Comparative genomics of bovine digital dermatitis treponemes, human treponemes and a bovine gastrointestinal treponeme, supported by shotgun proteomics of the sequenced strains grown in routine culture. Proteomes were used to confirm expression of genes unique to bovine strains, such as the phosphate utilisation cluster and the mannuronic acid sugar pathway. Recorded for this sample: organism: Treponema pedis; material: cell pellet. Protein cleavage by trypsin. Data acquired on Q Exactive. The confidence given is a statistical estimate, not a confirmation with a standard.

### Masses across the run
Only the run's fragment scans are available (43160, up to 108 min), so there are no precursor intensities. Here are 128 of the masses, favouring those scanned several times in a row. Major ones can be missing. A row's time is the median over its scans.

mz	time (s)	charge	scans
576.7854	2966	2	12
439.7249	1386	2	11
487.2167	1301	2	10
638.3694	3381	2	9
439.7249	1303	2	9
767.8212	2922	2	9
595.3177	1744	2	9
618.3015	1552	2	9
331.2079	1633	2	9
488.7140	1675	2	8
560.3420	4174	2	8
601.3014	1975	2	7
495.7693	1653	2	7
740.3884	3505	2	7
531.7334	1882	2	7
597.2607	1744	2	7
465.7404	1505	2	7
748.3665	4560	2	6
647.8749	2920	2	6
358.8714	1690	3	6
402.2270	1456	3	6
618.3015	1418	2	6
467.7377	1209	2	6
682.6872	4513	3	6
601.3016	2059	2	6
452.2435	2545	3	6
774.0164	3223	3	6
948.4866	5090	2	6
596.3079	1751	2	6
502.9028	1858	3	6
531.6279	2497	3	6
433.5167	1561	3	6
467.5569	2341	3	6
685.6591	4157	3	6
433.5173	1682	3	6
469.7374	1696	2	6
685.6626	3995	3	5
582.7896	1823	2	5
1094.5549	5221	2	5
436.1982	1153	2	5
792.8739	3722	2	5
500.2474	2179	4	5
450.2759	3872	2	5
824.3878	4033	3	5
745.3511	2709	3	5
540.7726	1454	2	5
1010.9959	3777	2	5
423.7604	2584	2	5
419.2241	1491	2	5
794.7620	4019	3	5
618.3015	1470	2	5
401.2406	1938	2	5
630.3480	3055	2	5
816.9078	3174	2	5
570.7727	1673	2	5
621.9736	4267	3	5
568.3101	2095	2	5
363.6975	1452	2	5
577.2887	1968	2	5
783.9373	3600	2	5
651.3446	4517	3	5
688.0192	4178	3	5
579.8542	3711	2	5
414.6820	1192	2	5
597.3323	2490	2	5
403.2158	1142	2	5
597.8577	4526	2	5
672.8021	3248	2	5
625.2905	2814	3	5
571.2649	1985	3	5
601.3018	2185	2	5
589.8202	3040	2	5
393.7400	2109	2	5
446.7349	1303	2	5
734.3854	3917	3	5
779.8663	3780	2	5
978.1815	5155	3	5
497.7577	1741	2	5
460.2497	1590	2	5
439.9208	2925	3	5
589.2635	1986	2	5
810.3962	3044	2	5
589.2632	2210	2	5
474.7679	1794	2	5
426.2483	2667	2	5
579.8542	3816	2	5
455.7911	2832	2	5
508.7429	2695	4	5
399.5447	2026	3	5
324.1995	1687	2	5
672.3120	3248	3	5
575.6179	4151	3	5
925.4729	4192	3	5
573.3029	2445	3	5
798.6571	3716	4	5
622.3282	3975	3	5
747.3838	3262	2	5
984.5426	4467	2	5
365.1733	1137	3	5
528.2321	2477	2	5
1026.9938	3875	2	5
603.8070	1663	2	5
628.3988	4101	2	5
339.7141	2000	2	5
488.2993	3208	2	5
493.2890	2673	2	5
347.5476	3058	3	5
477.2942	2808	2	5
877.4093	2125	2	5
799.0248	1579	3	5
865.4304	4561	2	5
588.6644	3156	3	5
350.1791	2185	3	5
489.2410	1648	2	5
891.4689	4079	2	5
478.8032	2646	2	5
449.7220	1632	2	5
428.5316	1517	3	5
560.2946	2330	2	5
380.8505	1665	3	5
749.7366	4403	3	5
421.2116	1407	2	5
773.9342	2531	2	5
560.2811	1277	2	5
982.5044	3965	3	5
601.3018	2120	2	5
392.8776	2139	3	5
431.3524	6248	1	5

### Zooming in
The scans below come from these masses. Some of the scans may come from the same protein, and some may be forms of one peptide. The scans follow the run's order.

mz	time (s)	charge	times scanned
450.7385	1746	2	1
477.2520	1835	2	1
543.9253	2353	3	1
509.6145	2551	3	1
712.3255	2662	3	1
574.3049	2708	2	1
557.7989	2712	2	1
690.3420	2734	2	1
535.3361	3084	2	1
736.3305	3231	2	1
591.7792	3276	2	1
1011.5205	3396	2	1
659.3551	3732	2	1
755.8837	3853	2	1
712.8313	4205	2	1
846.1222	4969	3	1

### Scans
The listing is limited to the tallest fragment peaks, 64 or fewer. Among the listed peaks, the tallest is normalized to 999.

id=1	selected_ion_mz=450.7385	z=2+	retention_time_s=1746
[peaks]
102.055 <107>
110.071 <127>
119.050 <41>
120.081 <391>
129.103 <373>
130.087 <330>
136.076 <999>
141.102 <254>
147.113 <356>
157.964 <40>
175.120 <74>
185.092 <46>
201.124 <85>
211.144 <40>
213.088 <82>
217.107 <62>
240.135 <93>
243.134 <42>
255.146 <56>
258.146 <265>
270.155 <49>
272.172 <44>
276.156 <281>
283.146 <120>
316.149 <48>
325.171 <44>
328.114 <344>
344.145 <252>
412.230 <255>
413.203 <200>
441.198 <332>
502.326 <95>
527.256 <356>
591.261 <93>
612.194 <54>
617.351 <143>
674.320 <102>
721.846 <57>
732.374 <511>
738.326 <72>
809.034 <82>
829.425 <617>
Peptide call: APDDLIEK [99%]
Ion assignments: imm. E = 102.055; y1-H2O = 129.103; y1-NH3 = 130.087; a2 = 141.102; y1 = 147.113; y2-H2O = 258.146; y2 = 276.156; int PDD = 328.114; int DDL = 344.145; int PDDL = 441.198; y4 = 502.326; y5 = 617.351; y6 = 732.374; y7 = 829.425

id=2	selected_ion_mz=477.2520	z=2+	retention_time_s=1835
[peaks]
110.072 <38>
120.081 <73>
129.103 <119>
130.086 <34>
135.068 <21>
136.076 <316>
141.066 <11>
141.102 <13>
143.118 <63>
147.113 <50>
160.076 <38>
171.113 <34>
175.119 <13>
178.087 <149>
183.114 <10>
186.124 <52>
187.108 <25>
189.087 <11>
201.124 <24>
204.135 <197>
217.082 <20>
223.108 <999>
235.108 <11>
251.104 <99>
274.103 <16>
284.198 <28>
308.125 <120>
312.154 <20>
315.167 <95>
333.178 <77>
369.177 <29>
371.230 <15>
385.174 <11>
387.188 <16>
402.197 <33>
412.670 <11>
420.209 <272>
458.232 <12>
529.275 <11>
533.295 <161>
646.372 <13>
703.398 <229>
Peptide call: SYGIISEGK [99%]
Ion assignments: y1-H2O = 129.103; y1-NH3 = 130.086; imm. Y = 136.076; int GI-CO = 143.118; y1 = 147.113; int GI = 171.113; int IS-H2O = 183.114; y2-H2O = 186.124; y2-NH3 = 187.108; int SE-CO = 189.087; int IS = 201.124; y2 = 204.135; int SE = 217.082; a2 = 223.108; b2 = 251.104; int SEG = 274.103; int GII = 284.198; b3 = 308.125; y3-H2O = 315.167; y3 = 333.178; int GIIS = 371.230; int ISEG = 387.188; y4-H2O = 402.197; y4 = 420.209; y5 = 533.295; y6 = 646.372; y7 = 703.398

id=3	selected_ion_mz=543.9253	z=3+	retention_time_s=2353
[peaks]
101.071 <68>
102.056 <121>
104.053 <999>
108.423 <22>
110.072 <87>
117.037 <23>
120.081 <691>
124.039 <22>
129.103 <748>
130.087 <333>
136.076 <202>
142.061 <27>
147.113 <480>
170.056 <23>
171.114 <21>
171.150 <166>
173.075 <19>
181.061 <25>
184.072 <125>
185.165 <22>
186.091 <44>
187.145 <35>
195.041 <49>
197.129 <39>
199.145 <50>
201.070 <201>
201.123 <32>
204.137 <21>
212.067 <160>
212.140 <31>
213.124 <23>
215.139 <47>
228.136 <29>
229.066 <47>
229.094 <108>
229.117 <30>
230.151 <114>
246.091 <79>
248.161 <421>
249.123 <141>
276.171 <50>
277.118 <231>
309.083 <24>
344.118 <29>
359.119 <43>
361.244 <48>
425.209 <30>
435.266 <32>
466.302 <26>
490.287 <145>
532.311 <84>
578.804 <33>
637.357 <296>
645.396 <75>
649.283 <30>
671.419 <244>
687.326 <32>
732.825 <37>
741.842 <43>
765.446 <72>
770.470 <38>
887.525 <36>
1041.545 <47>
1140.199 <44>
Peptide call: MNNNDEFKFEITK [99%]
Ion assignments: imm. E = 102.056; imm. M = 104.053; imm. F = 120.081; y1-H2O = 129.103; y1-NH3 = 130.087; y1 = 147.113; int IT-CO = 187.145; int IT-H2O = 197.129; int IT = 215.139; b2-NH3 = 229.066; int NN = 229.094; y2-H2O = 230.151; b2 = 246.091; y2 = 248.161; int EF-CO = 249.123; int FK = 276.171; int EF = 277.118; int NND = 344.118; int NDE = 359.119; y3 = 361.244; y4 = 490.287; y9²⁺ = 578.804; y5 = 637.357; y6 = 765.446

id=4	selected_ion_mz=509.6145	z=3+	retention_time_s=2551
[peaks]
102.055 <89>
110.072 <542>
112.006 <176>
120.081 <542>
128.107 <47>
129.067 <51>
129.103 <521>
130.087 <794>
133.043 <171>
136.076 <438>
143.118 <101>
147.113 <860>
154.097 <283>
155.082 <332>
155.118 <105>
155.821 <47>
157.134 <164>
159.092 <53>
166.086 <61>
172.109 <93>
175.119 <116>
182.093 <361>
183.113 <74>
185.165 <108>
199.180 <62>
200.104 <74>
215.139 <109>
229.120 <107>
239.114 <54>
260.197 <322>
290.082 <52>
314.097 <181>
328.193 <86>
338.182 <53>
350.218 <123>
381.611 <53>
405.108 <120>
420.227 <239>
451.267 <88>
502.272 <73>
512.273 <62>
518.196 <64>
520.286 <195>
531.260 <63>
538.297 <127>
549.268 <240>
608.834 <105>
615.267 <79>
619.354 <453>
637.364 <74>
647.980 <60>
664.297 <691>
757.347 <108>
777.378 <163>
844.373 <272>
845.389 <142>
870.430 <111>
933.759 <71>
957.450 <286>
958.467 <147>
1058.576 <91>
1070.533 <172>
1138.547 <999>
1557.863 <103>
Peptide call: IVHTSVLLDEC(cam)LK [99%]
Ion assignments: imm. E = 102.055; imm. H = 110.072; y1-H2O = 129.103; y1-NH3 = 130.087; imm. C(cam) = 133.043; y1 = 147.113; a2 = 185.165; int LD = 229.120; int HT = 239.114; y2 = 260.197; int EC(cam) = 290.082; int VHT = 338.182; b3 = 350.218; int DEC(cam) = 405.108; y3 = 420.227; b4 = 451.267; b5-H2O = 520.286; y4-H2O = 531.260; b5 = 538.297; y4 = 549.268; b6-H2O = 619.354; b6 = 637.364; y5 = 664.297; y6 = 777.378

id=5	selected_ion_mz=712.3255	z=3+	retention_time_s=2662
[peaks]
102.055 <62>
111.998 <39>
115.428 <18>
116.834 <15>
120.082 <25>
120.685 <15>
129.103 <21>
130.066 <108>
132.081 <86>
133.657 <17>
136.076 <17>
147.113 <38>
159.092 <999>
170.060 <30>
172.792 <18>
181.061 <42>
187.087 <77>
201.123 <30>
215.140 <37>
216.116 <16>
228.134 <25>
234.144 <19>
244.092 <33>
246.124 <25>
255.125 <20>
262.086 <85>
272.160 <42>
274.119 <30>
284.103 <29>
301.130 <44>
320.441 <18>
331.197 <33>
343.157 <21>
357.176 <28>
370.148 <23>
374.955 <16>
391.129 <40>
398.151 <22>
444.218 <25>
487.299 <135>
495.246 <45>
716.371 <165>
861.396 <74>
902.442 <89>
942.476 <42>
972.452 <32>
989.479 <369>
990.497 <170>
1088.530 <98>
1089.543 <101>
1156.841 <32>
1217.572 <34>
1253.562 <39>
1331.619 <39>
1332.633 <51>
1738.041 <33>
Peptide call: GGWNM(ox)ELNEVSWNDRPSK [99%]
Ion assignments: imm. E = 102.055; y1-H2O = 129.103; y1 = 147.113; imm. W = 159.092; int LN = 228.134; y2 = 234.144; int NE = 244.092; int SW-CO = 246.124; int NM(ox) = 262.086; int SW = 274.119; b3 = 301.130; y3 = 331.197; int ELN = 357.176; int NM(ox)E = 391.129; b4-NH3 = 398.151; y4 = 487.299; y8²⁺ = 495.246; y6 = 716.371; y7 = 902.442; y8-NH3 = 972.452; y8 = 989.479; y9 = 1088.530; y10 = 1217.572; y11 = 1331.619; y11 M+1 = 1332.633

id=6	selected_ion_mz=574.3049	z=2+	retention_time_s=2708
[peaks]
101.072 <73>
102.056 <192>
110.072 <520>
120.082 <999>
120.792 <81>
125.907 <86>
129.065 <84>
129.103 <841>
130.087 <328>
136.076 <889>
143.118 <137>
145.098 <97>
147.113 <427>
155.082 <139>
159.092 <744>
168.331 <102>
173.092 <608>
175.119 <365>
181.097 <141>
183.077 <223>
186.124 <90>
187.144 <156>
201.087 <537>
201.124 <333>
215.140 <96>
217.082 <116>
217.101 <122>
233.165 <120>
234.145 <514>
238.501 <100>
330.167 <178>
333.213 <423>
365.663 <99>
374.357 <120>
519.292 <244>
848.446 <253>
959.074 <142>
Peptide call: EAVTDLWVSK [99%]
Ion assignments: a1 = 102.056; y1-H2O = 129.103; y1-NH3 = 130.087; y1 = 147.113; imm. W = 159.092; a2 = 173.092; b2-H2O = 183.077; b2 = 201.087; int VT = 201.124; int TD = 217.082; y2 = 234.145; int TDL = 330.167; y3 = 333.213; y4 = 519.292; y7 = 848.446

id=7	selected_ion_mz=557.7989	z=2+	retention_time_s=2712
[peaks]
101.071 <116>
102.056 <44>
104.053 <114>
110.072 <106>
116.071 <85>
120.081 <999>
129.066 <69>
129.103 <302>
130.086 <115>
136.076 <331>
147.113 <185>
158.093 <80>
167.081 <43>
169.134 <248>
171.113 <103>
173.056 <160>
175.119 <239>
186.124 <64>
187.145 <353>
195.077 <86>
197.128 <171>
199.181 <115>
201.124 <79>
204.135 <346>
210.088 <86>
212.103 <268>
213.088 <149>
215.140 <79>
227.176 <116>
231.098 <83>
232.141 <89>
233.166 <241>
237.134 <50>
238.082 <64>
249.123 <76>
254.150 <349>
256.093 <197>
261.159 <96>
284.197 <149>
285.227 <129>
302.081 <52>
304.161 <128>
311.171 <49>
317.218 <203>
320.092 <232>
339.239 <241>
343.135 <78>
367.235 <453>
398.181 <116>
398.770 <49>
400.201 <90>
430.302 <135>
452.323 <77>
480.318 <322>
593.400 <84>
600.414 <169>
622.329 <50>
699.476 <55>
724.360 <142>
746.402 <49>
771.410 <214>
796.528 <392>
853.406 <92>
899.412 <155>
Peptide call: ETIPNWLNK [70%]
Ion assignments: a1 = 102.056; y1-H2O = 129.103; y1-NH3 = 130.086; y1 = 147.113; b2-H2O = 213.088; b2 = 231.098; y2 = 261.159; y6 = 771.410

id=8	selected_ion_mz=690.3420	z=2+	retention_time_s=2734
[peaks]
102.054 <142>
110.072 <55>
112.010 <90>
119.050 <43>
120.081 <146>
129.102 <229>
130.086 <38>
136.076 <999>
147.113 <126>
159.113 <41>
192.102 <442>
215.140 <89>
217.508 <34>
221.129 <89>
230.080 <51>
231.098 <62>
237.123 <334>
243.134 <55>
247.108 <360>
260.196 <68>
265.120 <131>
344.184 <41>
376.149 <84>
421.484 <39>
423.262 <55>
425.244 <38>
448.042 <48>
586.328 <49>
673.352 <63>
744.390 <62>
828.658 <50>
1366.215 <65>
Peptide call: YTELEASYYLK [99%]
Ion assignments: imm. E = 102.054; y1-H2O = 129.102; y1-NH3 = 130.086; imm. Y = 136.076; y1 = 147.113; int EL-CO = 215.140; int TE = 231.098; a2 = 237.123; int EL = 243.134; b2-H2O = 247.108; y2 = 260.196; b2 = 265.120; int TEL = 344.184; b3-H2O = 376.149; y3 = 423.262; y4 = 586.328; y5 = 673.352; y6 = 744.390

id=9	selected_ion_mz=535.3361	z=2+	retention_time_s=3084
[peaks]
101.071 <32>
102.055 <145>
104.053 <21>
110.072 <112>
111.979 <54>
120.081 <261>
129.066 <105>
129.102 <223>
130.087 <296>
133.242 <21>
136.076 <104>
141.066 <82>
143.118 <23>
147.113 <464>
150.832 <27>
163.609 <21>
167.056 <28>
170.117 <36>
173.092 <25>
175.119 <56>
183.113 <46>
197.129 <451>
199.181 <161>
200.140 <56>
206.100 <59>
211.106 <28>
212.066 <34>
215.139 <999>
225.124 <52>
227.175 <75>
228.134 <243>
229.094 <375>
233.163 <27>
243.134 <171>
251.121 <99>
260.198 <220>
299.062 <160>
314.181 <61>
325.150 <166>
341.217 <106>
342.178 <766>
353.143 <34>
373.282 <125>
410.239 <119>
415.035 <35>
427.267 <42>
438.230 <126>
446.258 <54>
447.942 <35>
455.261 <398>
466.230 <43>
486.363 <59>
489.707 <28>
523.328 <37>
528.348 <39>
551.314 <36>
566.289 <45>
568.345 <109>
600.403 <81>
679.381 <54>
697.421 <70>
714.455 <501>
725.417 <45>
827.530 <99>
Peptide call: ELINNLLIK [99%]
Ion assignments: a1 = 102.055; y1-H2O = 129.102; y1-NH3 = 130.087; y1 = 147.113; a2 = 215.139; b2-H2O = 225.124; b2 = 243.134; y2 = 260.198; int LIN = 341.217; int INN = 342.178; y3 = 373.282; int LINN = 455.261; y4 = 486.363; b5-H2O = 566.289; y5 = 600.403; b6-H2O = 679.381; y6-NH3 = 697.421; y6 = 714.455; y7 = 827.530

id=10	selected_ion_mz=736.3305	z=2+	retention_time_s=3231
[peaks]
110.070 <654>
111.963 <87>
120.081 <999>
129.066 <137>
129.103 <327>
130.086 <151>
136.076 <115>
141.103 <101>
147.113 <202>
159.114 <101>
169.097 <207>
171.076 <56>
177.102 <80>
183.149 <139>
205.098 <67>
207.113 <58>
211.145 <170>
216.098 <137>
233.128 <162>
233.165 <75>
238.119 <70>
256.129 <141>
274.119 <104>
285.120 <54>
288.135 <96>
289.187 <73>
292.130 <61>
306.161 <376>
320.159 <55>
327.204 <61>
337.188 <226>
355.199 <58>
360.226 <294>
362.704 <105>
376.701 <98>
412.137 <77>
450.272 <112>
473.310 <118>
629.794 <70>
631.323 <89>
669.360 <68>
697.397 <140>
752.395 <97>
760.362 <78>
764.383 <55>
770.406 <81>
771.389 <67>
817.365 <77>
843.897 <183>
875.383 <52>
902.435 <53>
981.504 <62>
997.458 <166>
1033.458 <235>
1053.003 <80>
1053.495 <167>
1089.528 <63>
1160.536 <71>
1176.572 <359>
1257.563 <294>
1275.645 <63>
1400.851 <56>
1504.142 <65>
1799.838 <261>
Peptide call: GFSFSADEPLDMR [99%]
Ion assignments: imm. F = 120.081; a2 = 177.102; b2 = 205.098; b3-H2O = 274.119; b3 = 292.130; y2 = 306.161; y5 = 631.323; y6 = 760.362; y7 = 875.383; y9 = 1033.458
Apparently also in the isolation window: IPASVSNTAGTFIC(cam)NHVC(cam)YGVSHIAAAK/4 at m/z 737.12, with y1 = 147.113; b2 = 211.145; y3 = 289.187; y4 = 360.226; y5 = 473.310; b7 = 669.360; y7 = 697.397; b8 = 770.406; y12 = 1275.645

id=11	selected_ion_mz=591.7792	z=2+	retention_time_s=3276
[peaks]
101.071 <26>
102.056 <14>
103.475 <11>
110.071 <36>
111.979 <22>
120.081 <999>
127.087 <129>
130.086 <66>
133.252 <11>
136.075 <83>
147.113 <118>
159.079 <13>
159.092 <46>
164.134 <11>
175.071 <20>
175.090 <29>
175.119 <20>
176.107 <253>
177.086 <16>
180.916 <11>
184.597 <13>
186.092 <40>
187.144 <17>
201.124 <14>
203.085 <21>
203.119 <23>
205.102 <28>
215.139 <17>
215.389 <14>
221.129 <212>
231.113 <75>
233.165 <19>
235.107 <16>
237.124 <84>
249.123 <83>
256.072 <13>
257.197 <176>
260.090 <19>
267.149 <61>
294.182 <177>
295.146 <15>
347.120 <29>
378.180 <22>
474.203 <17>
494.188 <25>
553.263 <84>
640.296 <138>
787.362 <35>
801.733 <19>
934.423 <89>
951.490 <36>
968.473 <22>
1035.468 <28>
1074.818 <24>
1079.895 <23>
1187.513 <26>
Peptide call: FTFFSSGDFK [99%]
Ion assignments: imm. F = 120.081; y1-NH3 = 130.086; y1 = 147.113; int SS = 175.071; a2 = 221.129; b2-H2O = 231.113; int FS = 235.107; b2 = 249.123; int SGD = 260.090; int FF-CO = 267.149; y2 = 294.182; int FF = 295.146; int SSGD = 347.120; b3-H2O = 378.180; y5 = 553.263; y6 = 640.296; y7 = 787.362; y8 = 934.423; y9 = 1035.468

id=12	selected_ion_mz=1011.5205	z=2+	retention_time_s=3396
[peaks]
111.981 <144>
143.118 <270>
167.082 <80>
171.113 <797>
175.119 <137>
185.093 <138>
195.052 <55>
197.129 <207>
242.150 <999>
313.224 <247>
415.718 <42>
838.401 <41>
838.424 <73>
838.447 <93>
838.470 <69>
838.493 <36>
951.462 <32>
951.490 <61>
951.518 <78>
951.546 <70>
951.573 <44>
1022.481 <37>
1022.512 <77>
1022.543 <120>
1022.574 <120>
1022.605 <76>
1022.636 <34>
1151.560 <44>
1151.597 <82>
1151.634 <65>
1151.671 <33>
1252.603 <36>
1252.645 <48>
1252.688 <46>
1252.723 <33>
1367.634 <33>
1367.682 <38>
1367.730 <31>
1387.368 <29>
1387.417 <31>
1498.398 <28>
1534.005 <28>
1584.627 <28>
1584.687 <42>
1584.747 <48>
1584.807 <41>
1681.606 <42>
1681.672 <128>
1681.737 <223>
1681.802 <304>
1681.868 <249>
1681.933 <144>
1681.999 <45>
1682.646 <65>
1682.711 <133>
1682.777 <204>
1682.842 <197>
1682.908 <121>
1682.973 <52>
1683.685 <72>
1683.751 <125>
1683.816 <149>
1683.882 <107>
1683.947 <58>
Peptide call: IGAVPSMNTEALSFNTTIR [99%]
Ion assignments: a2 = 143.118; int PS-H2O = 167.082; b2 = 171.113; y1 = 175.119; int PS = 185.093; int VP = 197.129; b3 = 242.150; y7 = 838.447; y8 = 951.518; y9 = 1022.574; y10 = 1151.597; y11 = 1252.645; y14 = 1584.747; y15 = 1681.802

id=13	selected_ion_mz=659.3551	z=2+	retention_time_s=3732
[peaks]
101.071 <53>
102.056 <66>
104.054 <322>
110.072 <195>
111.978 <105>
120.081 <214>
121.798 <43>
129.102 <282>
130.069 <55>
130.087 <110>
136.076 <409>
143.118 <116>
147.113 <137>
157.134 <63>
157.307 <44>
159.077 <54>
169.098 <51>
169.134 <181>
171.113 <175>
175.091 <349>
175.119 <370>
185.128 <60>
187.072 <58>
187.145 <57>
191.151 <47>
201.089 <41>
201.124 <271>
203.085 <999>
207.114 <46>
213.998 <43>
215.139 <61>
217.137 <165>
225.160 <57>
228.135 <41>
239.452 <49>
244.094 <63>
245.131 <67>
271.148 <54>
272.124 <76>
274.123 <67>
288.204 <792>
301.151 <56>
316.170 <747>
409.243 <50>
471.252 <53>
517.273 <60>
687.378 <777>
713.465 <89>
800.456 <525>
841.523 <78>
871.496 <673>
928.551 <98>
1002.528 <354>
Peptide call: MALMALGLNDLR [99%]
Ion assignments: imm. M = 104.054; int LG-CO = 143.118; int AL-CO = 157.134; int LG = 171.113; a2 = 175.091; y1 = 175.119; int AL = 185.128; b2 = 203.085; int LM-CO = 217.137; int LN = 228.135; int LM = 245.131; y2 = 288.204; b3 = 316.170; y4 = 517.273; y6 = 687.378; y7 = 800.456; y8 = 871.496; y9 = 1002.528

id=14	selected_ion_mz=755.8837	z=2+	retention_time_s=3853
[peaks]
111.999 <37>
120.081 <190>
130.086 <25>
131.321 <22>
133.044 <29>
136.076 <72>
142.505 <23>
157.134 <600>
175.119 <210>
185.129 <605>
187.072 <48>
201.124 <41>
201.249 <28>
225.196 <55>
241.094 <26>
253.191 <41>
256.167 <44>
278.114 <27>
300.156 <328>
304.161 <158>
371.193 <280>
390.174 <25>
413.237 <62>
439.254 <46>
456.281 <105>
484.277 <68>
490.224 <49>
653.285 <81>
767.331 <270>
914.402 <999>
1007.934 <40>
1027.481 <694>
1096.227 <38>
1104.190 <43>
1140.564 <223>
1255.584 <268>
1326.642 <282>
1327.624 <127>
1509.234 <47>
Peptide call: ALADLIFNYGEER [99%]
Ion assignments: imm. F = 120.081; imm. Y = 136.076; a2 = 157.134; y1 = 175.119; b2 = 185.129; int AD = 187.072; b3 = 256.167; int NY = 278.114; int LAD = 300.156; y2 = 304.161; b4 = 371.193; int LADL = 413.237; a5 = 456.281; b5 = 484.277; y4 = 490.224; y5 = 653.285; y6 = 767.331; y7 = 914.402; y8 = 1027.481; y9 = 1140.564; y10 = 1255.584; y11 = 1326.642

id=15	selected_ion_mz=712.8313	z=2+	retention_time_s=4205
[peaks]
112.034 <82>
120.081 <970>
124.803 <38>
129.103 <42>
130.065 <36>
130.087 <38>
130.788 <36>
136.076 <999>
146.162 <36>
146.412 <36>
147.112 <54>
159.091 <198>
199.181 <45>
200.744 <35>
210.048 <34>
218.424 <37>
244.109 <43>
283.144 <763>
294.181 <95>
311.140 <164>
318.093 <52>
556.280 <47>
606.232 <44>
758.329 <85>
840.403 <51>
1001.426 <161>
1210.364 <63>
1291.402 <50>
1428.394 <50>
Peptide call: FYLGWSDDFFK [99%]
Ion assignments: imm. F = 120.081; y1-H2O = 129.103; y1-NH3 = 130.087; imm. Y = 136.076; y1 = 147.112; imm. W = 159.091; int GW = 244.109; a2 = 283.144; y2 = 294.181; b2 = 311.140; int SDD = 318.093; y4 = 556.280; y6 = 758.329; y8 = 1001.426

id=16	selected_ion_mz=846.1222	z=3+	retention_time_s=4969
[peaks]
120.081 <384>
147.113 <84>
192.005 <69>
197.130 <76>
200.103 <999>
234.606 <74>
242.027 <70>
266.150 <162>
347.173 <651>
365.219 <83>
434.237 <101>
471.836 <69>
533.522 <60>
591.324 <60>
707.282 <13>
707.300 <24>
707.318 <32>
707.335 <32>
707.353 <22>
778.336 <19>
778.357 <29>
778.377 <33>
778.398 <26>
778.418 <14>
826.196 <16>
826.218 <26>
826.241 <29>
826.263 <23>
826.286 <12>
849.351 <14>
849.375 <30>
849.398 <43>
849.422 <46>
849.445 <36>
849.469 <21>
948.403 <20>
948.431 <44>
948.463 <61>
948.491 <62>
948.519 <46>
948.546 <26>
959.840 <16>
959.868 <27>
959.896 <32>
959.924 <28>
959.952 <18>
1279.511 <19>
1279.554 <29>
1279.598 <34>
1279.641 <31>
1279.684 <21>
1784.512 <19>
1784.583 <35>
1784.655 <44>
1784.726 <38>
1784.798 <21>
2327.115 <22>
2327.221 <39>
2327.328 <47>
Peptide call: not identified

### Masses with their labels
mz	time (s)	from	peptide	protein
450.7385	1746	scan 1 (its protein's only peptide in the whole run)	APDDLIEK	PilZ domain-containing protein (A0A0B7GVR4) (rests on one peptide)
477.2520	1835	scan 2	SYGIISEGK	Transcriptional coactivator p15 (PC4) C-terminal domain-containing protein (S5ZZC1)
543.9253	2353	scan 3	MNNNDEFKFEITK	Transcriptional coactivator p15 (PC4) C-terminal domain-containing protein (S5ZZC1)
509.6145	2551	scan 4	IVHTSVLLDEC(cam)LK	mraW
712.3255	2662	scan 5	GGWNM(ox)ELNEVSWNDRPSK	Transcriptional coactivator p15 (PC4) C-terminal domain-containing protein (S5ZZC1)
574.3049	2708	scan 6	EAVTDLWVSK	site-specific DNA-methyltransferase (adenine-specific) (A0AAE6IS60)
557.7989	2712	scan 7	ETIPNWLNK (uncertain)	DUF600 domain-containing protein (S5ZZR6), if the peptide is right
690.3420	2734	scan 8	YTELEASYYLK	DUF600 domain-containing protein (S5ZZR6)
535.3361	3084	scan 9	ELINNLLIK	brnQ
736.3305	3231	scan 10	GFSFSADEPLDMR	mraW
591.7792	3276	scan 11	FTFFSSGDFK	DUF600 domain-containing protein (S5ZZR6)
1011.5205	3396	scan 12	IGAVPSMNTEALSFNTTIR	brnQ
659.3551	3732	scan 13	MALMALGLNDLR	pheS
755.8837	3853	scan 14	ALADLIFNYGEER	mraW
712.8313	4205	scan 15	FYLGWSDDFFK	mraW
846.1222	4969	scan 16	unknown	-

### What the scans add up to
- Scans 2, 3 and 5: 3 peptides of Transcriptional coactivator p15 (PC4) C-terminal domain-containing protein (TPE_1082, S5ZZC1, Treponema pedis). These scans cover residues 1-40 of its 76 residues.
- Scans 4, 10, 14 and 15: 4 peptides of Ribosomal RNA small subunit methyltransferase H (mraW, S6A1E2, Treponema pedis). These scans cover residues 3-15, 75-85, 114-126 and 146-158 of its 317 residues.
- Scans 8 and 11: 2 peptides of DUF600 domain-containing protein (TPE_1333, S5ZZR6, Treponema pedis). These scans cover residues 38-48 and 95-104 of its 145 residues. Scan 7 may belong here too.
- Scans 9 and 12: 2 peptides of Branched-chain amino acid transport system II carrier protein (brnQ, S6A7V0, Treponema pedis). These scans cover residues 386-413 of its 457 residues.